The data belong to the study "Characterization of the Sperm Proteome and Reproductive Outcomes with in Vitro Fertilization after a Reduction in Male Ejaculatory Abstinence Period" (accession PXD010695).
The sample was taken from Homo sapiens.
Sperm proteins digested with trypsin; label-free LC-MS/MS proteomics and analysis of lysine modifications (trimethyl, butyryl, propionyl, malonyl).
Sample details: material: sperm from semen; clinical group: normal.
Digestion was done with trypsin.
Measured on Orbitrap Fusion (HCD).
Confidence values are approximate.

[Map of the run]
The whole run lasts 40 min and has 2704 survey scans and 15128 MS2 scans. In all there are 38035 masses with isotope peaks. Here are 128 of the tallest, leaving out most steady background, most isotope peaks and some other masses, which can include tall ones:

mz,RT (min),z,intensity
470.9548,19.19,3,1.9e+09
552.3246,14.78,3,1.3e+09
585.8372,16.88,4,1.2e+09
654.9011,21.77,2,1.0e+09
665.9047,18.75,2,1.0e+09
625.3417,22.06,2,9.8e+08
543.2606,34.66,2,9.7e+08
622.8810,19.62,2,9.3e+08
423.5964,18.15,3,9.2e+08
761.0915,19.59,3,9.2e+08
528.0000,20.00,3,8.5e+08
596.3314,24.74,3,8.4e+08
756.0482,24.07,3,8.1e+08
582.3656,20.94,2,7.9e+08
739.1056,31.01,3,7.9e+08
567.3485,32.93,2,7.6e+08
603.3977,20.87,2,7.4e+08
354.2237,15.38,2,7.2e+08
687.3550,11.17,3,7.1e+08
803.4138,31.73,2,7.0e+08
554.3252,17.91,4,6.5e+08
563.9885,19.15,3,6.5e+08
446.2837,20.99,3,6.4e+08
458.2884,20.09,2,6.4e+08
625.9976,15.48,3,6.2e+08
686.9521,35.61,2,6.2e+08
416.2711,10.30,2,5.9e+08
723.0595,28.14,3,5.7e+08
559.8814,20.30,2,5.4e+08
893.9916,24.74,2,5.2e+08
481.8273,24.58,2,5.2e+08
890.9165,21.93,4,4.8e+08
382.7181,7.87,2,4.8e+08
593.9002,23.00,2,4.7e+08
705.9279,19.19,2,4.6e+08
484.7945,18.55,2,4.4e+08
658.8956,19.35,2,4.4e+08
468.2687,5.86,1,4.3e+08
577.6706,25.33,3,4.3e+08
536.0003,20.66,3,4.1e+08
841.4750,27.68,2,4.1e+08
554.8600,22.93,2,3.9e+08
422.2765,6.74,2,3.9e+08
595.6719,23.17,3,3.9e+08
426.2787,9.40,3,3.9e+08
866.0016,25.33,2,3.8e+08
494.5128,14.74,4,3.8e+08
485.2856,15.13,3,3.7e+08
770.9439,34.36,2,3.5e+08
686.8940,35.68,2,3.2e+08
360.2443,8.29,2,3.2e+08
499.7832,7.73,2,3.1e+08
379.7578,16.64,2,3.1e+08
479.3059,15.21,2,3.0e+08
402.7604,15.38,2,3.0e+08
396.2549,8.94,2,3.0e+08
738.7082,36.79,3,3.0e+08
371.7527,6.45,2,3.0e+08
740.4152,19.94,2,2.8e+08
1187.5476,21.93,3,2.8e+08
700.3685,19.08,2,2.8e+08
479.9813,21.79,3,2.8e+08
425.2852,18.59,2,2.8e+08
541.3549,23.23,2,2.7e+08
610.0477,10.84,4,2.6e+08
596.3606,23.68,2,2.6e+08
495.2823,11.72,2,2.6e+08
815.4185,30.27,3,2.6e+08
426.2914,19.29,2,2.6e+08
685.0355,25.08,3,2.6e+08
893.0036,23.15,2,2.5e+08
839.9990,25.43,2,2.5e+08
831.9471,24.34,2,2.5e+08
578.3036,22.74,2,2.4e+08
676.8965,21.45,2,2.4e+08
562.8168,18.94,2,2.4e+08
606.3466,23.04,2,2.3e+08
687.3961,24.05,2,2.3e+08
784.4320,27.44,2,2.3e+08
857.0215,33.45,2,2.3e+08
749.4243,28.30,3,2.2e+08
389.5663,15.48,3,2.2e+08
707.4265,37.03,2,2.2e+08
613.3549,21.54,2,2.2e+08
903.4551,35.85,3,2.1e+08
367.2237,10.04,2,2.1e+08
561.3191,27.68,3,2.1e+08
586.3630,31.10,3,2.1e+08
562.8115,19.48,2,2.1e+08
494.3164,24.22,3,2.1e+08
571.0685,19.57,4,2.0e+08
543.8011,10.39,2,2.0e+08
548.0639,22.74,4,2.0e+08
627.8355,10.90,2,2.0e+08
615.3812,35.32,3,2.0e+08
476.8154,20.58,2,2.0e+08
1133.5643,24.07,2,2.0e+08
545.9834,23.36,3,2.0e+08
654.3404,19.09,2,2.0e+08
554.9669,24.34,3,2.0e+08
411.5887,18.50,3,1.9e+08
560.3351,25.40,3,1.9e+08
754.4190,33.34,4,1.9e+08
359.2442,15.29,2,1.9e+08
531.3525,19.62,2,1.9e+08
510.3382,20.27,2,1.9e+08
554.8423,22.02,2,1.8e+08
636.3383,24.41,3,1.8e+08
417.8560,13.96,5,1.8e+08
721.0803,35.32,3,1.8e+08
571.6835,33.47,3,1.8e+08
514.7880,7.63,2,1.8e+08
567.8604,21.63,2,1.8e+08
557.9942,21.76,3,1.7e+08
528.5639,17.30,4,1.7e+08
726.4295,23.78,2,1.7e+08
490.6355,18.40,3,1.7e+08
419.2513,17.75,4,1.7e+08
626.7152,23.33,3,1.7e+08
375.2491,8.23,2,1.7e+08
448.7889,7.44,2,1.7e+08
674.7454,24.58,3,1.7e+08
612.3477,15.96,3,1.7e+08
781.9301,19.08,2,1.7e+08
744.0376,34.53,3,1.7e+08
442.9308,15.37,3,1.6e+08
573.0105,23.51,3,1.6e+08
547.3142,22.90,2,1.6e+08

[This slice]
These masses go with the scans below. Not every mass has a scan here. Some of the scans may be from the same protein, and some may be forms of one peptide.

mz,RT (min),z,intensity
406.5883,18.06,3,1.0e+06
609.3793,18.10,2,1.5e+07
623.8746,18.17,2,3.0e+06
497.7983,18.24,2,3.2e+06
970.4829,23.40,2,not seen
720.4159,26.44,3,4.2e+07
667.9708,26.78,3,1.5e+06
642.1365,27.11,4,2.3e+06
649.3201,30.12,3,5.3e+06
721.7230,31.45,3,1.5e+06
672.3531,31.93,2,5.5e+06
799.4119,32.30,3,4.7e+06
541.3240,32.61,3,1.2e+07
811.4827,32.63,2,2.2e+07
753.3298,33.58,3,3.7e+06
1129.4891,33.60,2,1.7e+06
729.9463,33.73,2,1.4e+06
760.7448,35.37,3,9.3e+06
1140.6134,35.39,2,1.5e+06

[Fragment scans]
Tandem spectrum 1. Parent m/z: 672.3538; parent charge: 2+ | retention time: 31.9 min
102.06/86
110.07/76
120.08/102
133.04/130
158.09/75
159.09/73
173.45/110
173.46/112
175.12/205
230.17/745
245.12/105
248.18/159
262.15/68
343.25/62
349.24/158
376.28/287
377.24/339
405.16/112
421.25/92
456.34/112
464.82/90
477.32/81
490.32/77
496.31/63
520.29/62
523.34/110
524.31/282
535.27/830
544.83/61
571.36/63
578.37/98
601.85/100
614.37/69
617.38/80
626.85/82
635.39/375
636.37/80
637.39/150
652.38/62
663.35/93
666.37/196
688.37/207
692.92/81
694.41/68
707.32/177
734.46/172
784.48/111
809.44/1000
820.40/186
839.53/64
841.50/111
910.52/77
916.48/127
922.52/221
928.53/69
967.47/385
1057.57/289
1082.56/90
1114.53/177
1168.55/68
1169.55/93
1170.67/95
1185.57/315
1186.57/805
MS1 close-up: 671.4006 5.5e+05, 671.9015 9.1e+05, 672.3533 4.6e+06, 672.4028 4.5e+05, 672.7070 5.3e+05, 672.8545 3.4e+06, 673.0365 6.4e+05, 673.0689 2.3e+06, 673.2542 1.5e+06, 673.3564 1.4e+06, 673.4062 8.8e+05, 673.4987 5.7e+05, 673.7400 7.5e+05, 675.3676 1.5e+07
Explained peaks: 175.12 y1, 262.15 y2, 535.27 y4, 707.32 y6, 820.40 y7, 967.47 y8, 377.24 b1, 524.31 b2, 637.39 b3, 694.41 b4, 809.44 b5, 922.52 b6, 1082.56 b7, 158.09 y1-17, 245.12 y2-17, 405.16 y3-17, 349.24 a1, 496.31 a2, 663.35 precursor-18^2, 120.08 imm F, 133.04 imm C(cam), 230.17 whole tag
Putative IDs: {"[+229.1629]-FFLGDLC[+57.0215]SR": "confident, 99%"}

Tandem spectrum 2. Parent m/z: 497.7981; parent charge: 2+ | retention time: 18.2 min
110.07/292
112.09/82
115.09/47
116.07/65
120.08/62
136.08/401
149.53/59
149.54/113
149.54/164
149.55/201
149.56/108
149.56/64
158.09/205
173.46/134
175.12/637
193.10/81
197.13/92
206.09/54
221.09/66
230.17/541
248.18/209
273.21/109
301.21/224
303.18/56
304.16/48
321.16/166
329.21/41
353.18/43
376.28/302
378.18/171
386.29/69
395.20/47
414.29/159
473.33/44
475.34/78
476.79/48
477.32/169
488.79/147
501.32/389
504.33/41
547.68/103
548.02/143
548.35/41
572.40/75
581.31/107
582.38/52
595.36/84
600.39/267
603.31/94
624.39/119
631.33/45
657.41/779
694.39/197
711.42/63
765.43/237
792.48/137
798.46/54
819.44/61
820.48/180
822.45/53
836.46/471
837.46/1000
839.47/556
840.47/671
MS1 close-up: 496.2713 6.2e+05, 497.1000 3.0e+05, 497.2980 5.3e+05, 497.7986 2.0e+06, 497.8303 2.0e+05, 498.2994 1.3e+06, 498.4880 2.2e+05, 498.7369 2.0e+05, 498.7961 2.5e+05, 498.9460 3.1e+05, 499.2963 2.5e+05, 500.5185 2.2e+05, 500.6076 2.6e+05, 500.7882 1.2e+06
Explained peaks: none made
Putative IDs: unidentified

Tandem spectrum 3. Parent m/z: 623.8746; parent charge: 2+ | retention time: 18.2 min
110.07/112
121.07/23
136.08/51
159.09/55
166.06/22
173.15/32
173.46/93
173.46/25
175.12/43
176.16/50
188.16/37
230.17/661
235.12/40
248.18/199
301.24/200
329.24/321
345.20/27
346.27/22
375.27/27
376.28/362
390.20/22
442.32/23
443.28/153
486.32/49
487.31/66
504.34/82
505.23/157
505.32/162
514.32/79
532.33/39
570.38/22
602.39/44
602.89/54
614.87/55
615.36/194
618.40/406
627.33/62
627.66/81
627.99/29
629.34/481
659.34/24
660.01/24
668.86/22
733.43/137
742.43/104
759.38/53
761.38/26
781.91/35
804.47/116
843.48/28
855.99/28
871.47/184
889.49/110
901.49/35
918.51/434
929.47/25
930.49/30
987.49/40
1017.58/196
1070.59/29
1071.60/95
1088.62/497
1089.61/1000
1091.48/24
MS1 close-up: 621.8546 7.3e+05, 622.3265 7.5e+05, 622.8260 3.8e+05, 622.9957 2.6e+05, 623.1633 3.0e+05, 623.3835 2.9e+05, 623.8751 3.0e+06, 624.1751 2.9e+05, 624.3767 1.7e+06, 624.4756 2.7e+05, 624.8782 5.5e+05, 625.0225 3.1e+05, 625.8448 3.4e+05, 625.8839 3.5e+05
Explained peaks: 376.28 y1, 505.32 y2, 618.40 y3, 733.43 y4, 804.47 y5, 918.51 y6, 329.24 b1, 443.28 b2, 514.32 b3, 629.34 b4, 742.43 b5, 871.47 b6, 487.31 y2-18, 901.49 y6-17, 301.24 a1, 486.32 a3, 843.48 a6, 614.87 precursor-18^2, 615.36 precursor-17^2, 230.17 whole tag
Putative IDs: {"[+229.1629]-VNADIEK[+229.1629]": "confident, 99%"}

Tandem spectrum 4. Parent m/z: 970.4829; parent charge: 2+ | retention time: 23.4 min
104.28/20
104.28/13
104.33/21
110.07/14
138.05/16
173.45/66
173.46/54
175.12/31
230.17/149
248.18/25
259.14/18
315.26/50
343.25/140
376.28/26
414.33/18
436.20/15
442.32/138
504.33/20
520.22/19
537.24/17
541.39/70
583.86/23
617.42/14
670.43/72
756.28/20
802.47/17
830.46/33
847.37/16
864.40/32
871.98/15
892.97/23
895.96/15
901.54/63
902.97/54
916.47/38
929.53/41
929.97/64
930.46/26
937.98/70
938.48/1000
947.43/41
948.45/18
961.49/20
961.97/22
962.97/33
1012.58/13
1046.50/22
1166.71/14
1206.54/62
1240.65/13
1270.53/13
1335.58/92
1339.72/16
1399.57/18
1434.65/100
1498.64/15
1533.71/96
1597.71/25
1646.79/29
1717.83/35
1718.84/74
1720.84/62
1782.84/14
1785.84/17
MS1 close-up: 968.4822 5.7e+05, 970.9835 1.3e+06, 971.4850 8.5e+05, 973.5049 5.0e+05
Explained peaks: 175.12 y1, 436.20 y3, 537.24 y4, 864.40 y7, 1270.53 y10, 1399.57 y11, 1498.64 y12, 1597.71 y13, 343.25 b1, 442.32 b2, 541.39 b3, 670.43 b4, 830.46 b5, 929.53 b6, 259.14 y2-17, 520.22 y4-17, 847.37 y7-17, 947.43 y8-64, 1046.50 y9-64, 1206.54 y10-64, 1335.58 y11-64, 1434.65 y12-64, 1533.71 y13-64, 1012.58 b7-64, 1240.65 b9-64, 1339.72 b10-64, 1646.79 b12-18, 315.26 a1, 414.33 a2, 802.47 a5, 901.54 a6, 938.48 precursor-64^2, 961.49 precursor-18^2, 961.97 precursor-17^2, 230.17 whole tag
Putative IDs: {"[+229.1629]-LVVEC[+57.0215]VM[+15.9949]NNVTC[+57.0215]TR": "confident, 99%"}

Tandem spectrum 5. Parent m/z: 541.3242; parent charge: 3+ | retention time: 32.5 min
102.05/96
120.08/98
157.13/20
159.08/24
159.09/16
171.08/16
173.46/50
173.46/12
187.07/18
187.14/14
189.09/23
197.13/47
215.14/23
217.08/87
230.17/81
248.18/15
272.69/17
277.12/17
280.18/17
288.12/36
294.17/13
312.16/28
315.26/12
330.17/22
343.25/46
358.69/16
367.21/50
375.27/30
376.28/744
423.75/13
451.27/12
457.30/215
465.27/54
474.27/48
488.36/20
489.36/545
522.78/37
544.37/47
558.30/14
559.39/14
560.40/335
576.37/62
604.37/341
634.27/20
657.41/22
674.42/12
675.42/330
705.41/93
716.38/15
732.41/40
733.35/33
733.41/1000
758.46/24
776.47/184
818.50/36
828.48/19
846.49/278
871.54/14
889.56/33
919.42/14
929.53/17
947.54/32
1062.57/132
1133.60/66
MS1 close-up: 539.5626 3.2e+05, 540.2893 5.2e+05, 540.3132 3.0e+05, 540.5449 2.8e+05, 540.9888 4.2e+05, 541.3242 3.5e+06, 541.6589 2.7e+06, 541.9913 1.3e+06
Explained peaks: 376.28 y1, 489.36 y2, 560.40 y3, 675.42 y4, 776.47 y5, 889.56 y6, 343.25 b1, 457.30 b2, 604.37 b3, 733.41 b4, 846.49 b5, 947.54 b6, 1062.57 b7, 1133.60 b8, 657.41 y4-18, 758.46 y5-18, 871.54 y6-18, 716.38 b4-17, 828.48 b5-18, 929.53 b6-18, 315.26 a1, 576.37 a3, 705.41 a4, 818.50 a5, 159.08 internal DA-28, 187.07 internal DA, 187.14 internal LT-28, 189.09 internal TD-28, 197.13 internal LT-18, 215.14 internal LT, 217.08 internal TD, 277.12 internal FE, 288.12 internal TDA, 312.16 internal LTD-18, 330.17 internal LTD, 102.05 imm E, 120.08 imm F, 230.17 whole tag
Putative IDs: {"[+229.1629]-LNFELTDALK[+229.1629]": "confident, 99%"}

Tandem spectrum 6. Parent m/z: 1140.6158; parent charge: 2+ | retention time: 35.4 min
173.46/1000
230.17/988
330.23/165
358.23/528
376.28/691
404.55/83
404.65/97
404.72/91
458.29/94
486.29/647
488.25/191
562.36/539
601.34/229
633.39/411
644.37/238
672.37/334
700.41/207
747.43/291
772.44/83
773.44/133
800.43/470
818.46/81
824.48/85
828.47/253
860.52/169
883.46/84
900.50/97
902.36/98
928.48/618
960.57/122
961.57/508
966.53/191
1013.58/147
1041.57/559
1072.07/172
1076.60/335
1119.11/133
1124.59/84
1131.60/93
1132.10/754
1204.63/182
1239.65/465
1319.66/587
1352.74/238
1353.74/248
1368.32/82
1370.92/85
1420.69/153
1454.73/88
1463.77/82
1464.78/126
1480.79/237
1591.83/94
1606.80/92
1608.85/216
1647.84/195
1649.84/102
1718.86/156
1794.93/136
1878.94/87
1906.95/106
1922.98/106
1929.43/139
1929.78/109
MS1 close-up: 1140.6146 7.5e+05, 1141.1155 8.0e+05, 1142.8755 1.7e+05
Explained peaks: 376.28 y1, 562.36 y2, 633.39 y3, 747.43 y4, 860.52 y5, 961.57 y6, 1076.60 y7, 1239.65 y8, 1352.74 y9, 1480.79 y10, 1608.85 y11, 1794.93 y12, 1922.98 y13, 358.23 b1, 486.29 b2, 672.37 b3, 800.43 b4, 928.48 b5, 1041.57 b6, 1204.63 b7, 1319.66 b8, 1420.69 b9, 1647.84 b11, 1718.86 b12, 1463.77 y10-17, 1591.83 y11-17, 330.23 a1, 458.29 a2, 644.37 a3, 1013.58 a6, 1131.60 precursor-18^2, 1132.10 precursor-17^2, 230.17 whole tag, 1353.74 y9 M+1, 1464.78 y10-17 M+1
Putative IDs: {"[+229.1629]-QQWQQLYDTLNAWK[+229.1629]": "confident, 99%"}

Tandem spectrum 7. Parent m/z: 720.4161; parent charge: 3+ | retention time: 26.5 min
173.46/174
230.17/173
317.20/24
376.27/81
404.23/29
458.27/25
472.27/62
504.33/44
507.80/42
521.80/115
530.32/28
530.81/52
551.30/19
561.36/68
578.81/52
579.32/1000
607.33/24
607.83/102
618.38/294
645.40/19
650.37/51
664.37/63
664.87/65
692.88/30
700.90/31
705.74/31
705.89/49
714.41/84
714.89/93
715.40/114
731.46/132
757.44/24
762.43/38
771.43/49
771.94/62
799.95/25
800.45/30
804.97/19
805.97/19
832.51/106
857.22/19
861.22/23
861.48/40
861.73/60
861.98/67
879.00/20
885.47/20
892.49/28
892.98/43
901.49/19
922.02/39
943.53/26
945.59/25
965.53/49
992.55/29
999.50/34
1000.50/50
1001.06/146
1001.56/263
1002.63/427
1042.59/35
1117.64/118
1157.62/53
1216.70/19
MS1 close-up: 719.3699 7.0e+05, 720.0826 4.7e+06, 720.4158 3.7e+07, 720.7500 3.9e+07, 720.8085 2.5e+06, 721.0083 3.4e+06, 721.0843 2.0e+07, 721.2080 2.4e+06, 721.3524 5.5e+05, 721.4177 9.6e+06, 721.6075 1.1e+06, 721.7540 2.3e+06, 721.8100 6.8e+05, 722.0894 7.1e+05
Explained peaks: 376.27 y1, 504.33 y2, 832.51 y5, 945.59 y6, 607.83 b8^2, 664.37 b9^2, 892.49 b13^2, 714.41 precursor-18^3, 230.17 whole tag, 664.87 b9^2 M+1, 892.98 b13^2 M+1
Putative IDs: {"[+229.1629]-RQLELESELQSLQK[+229.1629]": "tentative, 55%"}

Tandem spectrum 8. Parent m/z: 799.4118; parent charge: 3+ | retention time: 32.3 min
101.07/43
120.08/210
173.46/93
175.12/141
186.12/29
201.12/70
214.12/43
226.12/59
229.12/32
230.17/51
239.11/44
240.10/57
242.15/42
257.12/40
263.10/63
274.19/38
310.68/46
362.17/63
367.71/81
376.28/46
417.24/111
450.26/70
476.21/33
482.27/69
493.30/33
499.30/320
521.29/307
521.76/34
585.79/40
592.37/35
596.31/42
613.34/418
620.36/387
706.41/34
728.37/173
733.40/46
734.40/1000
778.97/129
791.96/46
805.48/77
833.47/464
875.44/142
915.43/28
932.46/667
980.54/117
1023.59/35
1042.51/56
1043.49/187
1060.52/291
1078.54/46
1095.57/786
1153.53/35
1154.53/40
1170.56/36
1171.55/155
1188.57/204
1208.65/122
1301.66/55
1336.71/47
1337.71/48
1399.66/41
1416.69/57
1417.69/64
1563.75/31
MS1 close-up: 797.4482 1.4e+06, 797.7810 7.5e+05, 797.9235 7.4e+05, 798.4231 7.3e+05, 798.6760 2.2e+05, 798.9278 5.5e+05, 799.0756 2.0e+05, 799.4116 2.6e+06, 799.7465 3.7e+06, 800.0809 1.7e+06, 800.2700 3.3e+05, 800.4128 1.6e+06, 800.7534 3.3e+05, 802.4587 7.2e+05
Explained peaks: 175.12 y1, 274.19 y2, 499.30 y4, 613.34 y5, 728.37 y6, 875.44 y7, 932.46 y8, 1060.52 y9, 1188.57 y10, 1301.66 y11, 1416.69 y12, 1563.75 y13, 450.26 b2, 521.29 b3, 620.36 b4, 734.40 b5, 833.47 b6, 980.54 b7, 1095.57 b8, 1208.65 b9, 1336.71 b10, 482.27 y4-17, 596.31 y5-17, 915.43 y8-17, 1042.51 y9-18, 1043.49 y9-17, 521.76 y9-18^2, 1170.56 y10-18, 1171.55 y10-17, 585.79 y10-18^2, 1399.66 y12-17, 1078.54 b8-17, 493.30 a3, 592.37 a4, 706.41 a5, 805.48 a6, 186.12 internal VN-28, 201.12 internal DI-28, 214.12 internal VN, 226.12 internal PQ, 229.12 internal DI, 242.15 internal IQ, 257.12 internal QQ, 263.10 internal FD, 362.17 internal VFD, 476.21 internal NVFD, 101.07 imm Q, 120.08 imm F, 230.17 whole tag, 1337.71 b10 M+1, 1417.69 y12 M+1
Putative IDs: {"[+229.1629]-GYAVNVFDIQQGFDNPQVR": "confident, 99%"}

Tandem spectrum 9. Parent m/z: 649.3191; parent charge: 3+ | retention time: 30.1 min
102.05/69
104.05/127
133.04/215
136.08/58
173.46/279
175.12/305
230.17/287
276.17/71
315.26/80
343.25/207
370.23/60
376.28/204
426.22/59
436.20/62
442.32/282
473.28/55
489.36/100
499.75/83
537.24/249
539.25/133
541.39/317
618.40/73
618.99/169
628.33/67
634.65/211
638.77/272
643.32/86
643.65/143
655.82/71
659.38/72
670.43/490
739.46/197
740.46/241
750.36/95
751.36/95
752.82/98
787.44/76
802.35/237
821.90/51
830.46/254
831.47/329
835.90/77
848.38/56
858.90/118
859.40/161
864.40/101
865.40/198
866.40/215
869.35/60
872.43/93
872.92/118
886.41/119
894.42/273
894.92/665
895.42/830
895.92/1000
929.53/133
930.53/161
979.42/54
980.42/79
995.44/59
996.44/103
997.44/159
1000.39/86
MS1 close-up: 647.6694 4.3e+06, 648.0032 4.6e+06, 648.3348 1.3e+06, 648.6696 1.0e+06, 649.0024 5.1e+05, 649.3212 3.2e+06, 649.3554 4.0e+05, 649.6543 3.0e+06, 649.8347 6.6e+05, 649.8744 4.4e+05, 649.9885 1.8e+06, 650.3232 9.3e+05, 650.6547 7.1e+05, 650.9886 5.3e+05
Explained peaks: none made
Putative IDs: no confident match

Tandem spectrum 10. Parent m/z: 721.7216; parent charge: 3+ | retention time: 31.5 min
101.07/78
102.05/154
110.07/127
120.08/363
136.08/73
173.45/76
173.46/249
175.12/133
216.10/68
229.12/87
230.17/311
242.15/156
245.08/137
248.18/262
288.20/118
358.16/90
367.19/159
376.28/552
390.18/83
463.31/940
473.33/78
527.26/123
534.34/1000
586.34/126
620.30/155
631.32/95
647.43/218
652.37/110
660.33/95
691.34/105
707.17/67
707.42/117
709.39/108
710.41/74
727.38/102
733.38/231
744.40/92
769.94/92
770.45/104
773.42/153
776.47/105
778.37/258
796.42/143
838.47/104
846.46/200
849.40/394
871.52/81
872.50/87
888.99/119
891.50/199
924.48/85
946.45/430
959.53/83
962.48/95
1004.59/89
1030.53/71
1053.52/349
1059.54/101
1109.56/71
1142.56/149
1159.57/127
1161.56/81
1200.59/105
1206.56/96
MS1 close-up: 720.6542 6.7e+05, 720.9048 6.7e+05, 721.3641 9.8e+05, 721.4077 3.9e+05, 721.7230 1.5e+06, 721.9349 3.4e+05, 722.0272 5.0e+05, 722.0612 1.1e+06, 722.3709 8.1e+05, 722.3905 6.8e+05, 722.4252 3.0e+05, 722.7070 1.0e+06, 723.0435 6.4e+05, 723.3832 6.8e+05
Explained peaks: 376.28 y1, 463.31 y2, 534.34 y3, 647.43 y4, 776.47 y5, 891.50 y6, 1004.59 y7, 242.15 b2, 631.32 b5, 744.40 b6, 1030.53 b9, 1159.57 b10, 727.38 b6-17, 358.16 internal ELD, 390.18 internal QFN, 101.07 imm Q, 102.05 imm E, 120.08 imm F, 230.17 whole tag
Putative IDs: {"LQFNQLSQAELDELASK[+229.1629]": "confident, 99%"}

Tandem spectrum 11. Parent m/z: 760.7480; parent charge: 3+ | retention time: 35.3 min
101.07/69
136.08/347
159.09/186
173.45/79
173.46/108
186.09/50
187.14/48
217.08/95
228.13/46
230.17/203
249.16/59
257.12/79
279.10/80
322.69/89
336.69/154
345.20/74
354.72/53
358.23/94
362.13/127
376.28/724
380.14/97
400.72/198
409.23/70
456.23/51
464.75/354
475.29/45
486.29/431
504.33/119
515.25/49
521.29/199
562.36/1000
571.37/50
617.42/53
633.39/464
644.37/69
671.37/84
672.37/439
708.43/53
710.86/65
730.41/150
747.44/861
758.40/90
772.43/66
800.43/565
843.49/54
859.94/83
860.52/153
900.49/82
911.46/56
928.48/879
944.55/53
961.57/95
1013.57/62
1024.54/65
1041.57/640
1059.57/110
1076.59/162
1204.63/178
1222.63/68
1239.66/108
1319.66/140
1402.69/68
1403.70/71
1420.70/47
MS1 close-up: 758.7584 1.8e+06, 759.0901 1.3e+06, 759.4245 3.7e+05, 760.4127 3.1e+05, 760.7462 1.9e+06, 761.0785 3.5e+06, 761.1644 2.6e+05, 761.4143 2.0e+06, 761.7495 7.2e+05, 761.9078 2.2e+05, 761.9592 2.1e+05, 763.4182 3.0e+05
Same neutral mass as scan 6, at another charge and at about the same time. The peaks in common include that scan's y1, y2, y3, y4, y5, y6, y7 and y8.
Explained peaks: 376.28 y1, 562.36 y2, 633.39 y3, 747.44 y4, 860.52 y5, 961.57 y6, 1076.59 y7, 1239.66 y8, 358.23 b1, 486.29 b2, 672.37 b3, 800.43 b4, 928.48 b5, 1041.57 b6, 1204.63 b7, 1319.66 b8, 1420.70 b9, 730.41 y4-17, 843.49 y5-17, 944.55 y6-17, 1059.57 y7-17, 1222.63 y8-17, 911.46 b5-17, 1024.54 b6-17, 1402.69 b9-18, 644.37 a3, 772.43 a4, 900.49 a5, 1013.57 a6, 186.09 internal NA, 217.08 internal DT, 228.13 internal LN, 257.12 internal QQ, 279.10 internal YD, 362.13 internal YDT-18, 380.14 internal YDT, 101.07 imm Q, 136.08 imm Y, 159.09 imm W, 230.17 whole tag, 1403.70 b9-18 M+1
Putative IDs: {"[+229.1629]-QQWQQLYDTLNAWK[+229.1629]": "confident, 99%"}

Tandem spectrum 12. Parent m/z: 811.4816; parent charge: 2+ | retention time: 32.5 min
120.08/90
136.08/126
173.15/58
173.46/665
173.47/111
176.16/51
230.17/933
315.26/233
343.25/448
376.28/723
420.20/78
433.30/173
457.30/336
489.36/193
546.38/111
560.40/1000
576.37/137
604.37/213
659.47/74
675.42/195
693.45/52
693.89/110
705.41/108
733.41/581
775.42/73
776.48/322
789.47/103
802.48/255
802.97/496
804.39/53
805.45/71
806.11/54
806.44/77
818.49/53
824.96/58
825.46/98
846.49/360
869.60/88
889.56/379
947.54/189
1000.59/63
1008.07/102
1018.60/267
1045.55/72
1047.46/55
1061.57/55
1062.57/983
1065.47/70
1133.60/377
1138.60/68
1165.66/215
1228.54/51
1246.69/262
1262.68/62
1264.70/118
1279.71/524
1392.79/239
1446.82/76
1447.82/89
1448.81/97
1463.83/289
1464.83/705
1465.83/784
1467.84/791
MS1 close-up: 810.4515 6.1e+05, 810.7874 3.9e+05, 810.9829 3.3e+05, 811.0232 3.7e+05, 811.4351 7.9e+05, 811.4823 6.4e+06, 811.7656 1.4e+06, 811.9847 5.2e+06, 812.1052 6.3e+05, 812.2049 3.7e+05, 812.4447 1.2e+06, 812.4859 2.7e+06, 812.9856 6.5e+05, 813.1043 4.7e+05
The same neutral mass as scan 5, at another charge and at about the same time. The peaks in common include that scan's b7, b8, y1, y2, y3, y4, y5 and y6.
Explained peaks: 376.28 y1, 489.36 y2, 560.40 y3, 675.42 y4, 776.48 y5, 889.56 y6, 1018.60 y7, 1165.66 y8, 1279.71 y9, 343.25 b1, 457.30 b2, 604.37 b3, 733.41 b4, 846.49 b5, 947.54 b6, 1062.57 b7, 1133.60 b8, 1246.69 b9, 1000.59 y7-18, 1262.68 y9-17, 315.26 a1, 576.37 a3, 705.41 a4, 818.49 a5, 802.48 precursor-18^2, 802.97 precursor-17^2, 120.08 imm F, 230.17 whole tag
Putative IDs: {"[+229.1629]-LNFELTDALK[+229.1629]": "confident, 99%"}

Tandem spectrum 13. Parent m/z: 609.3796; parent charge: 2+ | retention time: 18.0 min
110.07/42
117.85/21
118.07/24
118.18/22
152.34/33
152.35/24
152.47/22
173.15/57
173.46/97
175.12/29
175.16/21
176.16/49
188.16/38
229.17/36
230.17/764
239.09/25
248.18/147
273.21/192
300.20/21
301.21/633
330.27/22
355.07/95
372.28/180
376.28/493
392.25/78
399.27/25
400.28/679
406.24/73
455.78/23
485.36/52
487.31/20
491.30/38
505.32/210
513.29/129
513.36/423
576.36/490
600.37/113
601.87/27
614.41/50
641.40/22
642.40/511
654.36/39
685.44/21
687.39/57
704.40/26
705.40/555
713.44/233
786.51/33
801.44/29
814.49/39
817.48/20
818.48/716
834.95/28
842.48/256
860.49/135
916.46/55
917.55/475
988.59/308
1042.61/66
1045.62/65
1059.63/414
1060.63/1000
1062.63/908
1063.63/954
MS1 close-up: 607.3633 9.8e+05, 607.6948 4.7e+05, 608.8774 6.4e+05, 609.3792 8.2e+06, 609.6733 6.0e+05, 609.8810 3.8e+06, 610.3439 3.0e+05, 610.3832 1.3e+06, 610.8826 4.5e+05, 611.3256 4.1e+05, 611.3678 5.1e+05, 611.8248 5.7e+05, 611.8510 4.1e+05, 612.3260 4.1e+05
Explained peaks: 376.28 y1, 505.32 y2, 576.36 y3, 705.40 y4, 818.48 y5, 917.55 y6, 301.21 b1, 400.28 b2, 513.36 b3, 642.40 b4, 713.44 b5, 842.48 b6, 487.31 y2-18, 687.39 y4-18, 273.21 a1, 372.28 a2, 485.36 a3, 614.41 a4, 685.44 a5, 814.49 a6, 600.37 precursor-18^2, 230.17 whole tag
Putative IDs: {"[+229.1629]-AVIEAEK[+229.1629]": "confident, 99%"}

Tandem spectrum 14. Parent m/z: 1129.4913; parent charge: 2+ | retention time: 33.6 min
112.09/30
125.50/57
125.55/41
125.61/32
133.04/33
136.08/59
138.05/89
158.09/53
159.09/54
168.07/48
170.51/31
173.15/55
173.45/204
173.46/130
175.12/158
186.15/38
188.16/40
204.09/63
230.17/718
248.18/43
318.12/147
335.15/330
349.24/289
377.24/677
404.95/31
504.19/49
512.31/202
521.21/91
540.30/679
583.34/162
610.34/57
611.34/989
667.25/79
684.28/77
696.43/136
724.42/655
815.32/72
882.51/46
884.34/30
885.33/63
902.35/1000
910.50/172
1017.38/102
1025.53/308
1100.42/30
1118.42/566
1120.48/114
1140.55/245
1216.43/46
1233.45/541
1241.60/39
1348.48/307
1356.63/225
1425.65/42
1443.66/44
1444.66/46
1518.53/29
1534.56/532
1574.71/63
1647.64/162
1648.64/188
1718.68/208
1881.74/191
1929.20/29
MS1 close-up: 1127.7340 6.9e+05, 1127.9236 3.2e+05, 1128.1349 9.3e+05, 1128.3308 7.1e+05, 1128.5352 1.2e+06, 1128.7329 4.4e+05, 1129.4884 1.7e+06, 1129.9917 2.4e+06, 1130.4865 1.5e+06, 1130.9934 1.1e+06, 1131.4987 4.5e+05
Explained peaks: 175.12 y1, 335.15 y2, 521.21 y4, 684.28 y5, 815.32 y6, 902.35 y7, 1017.38 y8, 1118.42 y9, 1233.45 y10, 1348.48 y11, 1534.56 y12, 1647.64 y13, 1718.68 y14, 1881.74 y15, 377.24 b1, 540.30 b2, 611.34 b3, 724.42 b4, 910.50 b5, 1025.53 b6, 1140.55 b7, 1241.60 b8, 1356.63 b9, 1443.66 b10, 1574.71 b11, 158.09 y1-17, 318.12 y2-17, 504.19 y4-17, 667.25 y5-17, 884.34 y7-18, 885.33 y7-17, 1100.42 y9-18, 1216.43 y10-17, 1425.65 b10-18, 349.24 a1, 512.31 a2, 583.34 a3, 696.43 a4, 882.51 a5, 1120.48 precursor-18^2, 112.09 imm R-17, 133.04 imm C(cam), 136.08 imm Y, 159.09 imm W, 230.17 whole tag, 1444.66 b10 M+1, 1648.64 y13 M+1
Putative IDs: {"[+229.1629]-FYAIWDDTDSMYGEC[+57.0215]R": "confident, 99%"}

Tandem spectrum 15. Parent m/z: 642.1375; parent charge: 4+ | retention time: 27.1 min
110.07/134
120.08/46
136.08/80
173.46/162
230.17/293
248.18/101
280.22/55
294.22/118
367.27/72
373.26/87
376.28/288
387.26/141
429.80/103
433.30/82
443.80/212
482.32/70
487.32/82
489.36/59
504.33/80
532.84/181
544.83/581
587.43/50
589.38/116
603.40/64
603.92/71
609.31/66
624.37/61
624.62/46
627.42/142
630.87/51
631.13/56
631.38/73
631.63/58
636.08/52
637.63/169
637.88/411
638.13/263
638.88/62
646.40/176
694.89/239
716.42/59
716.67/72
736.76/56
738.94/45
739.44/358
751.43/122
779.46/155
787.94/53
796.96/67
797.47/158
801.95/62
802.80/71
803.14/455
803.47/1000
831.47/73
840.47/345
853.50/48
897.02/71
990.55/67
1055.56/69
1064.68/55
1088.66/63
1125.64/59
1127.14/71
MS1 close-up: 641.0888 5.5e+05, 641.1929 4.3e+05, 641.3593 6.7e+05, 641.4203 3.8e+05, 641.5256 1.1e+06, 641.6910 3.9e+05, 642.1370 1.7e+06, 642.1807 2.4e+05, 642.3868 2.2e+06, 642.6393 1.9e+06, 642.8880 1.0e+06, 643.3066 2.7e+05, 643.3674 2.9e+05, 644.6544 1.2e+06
Explained peaks: 376.28 y1, 367.27 y2^2, 482.32 y4^2, 1064.68 y5, 532.84 y5^2, 589.38 y6^2, 646.40 y7^2, 739.44 y8^2, 796.96 y9^2, 840.47 y10^2, 897.02 y11^2, 587.43 b1, 294.22 b1^2, 387.26 b2^2, 443.80 b3^2, 487.32 b4^2, 1088.66 b5, 544.83 b5^2, 694.89 b7^2, 751.43 b8^2, 801.95 b9^2, 831.47 y10-18^2, 637.63 precursor-18^4, 230.17 whole tag, 637.88 precursor-18^4 M+1, 638.13 precursor-18^4 M+2
Putative IDs: {"[+229.1629]-K[+229.1629]WISDWNLTTEK[+229.1629]K[+229.1629]": "confident, 99%"}

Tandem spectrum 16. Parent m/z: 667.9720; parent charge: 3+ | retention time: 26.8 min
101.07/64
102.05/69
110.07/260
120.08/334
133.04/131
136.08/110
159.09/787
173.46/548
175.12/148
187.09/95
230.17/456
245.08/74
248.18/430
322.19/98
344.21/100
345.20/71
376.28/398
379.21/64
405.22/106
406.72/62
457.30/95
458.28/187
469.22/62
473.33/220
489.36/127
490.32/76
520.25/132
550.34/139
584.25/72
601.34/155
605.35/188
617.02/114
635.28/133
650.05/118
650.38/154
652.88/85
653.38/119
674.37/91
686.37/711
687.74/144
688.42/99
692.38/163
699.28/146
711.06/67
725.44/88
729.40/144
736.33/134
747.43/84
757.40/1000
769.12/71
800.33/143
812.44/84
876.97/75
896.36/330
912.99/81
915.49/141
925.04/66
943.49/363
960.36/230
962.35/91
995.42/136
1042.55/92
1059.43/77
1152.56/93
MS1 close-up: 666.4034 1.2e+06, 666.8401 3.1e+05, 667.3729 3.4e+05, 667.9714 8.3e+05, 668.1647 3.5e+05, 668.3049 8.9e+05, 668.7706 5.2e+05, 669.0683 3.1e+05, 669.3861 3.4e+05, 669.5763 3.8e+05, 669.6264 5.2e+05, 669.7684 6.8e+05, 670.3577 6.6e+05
Explained peaks: none made
Putative IDs: not identified

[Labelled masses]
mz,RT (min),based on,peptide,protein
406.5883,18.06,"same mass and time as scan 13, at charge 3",[+229.1629]-AVIEAEK[+229.1629],ERLIN1
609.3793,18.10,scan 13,[+229.1629]-AVIEAEK[+229.1629],ERLIN1
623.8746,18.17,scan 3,[+229.1629]-VNADIEK[+229.1629],NSDHL
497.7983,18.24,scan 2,unknown,-
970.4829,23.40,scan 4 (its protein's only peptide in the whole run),[+229.1629]-LVVEC[+57.0215]VM[+15.9949]NNVTC[+57.0215]TR,FABP5 (rests on one peptide)
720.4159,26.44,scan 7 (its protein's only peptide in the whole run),[+229.1629]-RQLELESELQSLQK[+229.1629] (uncertain),"KIF15, if the peptide is right (rests on one peptide)"
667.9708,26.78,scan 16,unknown,-
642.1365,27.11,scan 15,[+229.1629]-K[+229.1629]WISDWNLTTEK[+229.1629]K[+229.1629],EIF3M
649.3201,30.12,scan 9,unknown,-
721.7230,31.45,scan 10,LQFNQLSQAELDELASK[+229.1629],EFHC1
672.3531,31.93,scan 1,[+229.1629]-FFLGDLC[+57.0215]SR,NSDHL
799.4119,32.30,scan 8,[+229.1629]-GYAVNVFDIQQGFDNPQVR,NSDHL
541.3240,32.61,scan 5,[+229.1629]-LNFELTDALK[+229.1629],CPT2
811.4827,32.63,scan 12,[+229.1629]-LNFELTDALK[+229.1629],CPT2
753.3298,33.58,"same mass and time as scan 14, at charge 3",[+229.1629]-FYAIWDDTDSMYGEC[+57.0215]R,EFHC1
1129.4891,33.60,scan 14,[+229.1629]-FYAIWDDTDSMYGEC[+57.0215]R,EFHC1
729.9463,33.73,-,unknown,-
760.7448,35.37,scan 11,[+229.1629]-QQWQQLYDTLNAWK[+229.1629],EIF3M
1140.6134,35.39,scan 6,[+229.1629]-QQWQQLYDTLNAWK[+229.1629],EIF3M

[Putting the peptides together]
- Scans 1, 3 and 8: 3 peptides of Sterol-4-alpha-carboxylate 3-dehydrogenase, decarboxylating (NSDHL, Q15738). These scans cover residues 25-31 and 61-88 of its 373 residues.
- Scans 6, 11 and 15: 2 peptides of Eukaryotic translation initiation factor 3 subunit M (EIF3M, Q7L2H7). These scans cover residues 149-161 and 345-358 of its 374 residues.
- Scans 10 and 14: 2 peptides of EF-hand domain-containing protein 1 (EFHC1, Q5JVL4). These scans cover residues 52-68 and 245-260 of its 640 residues.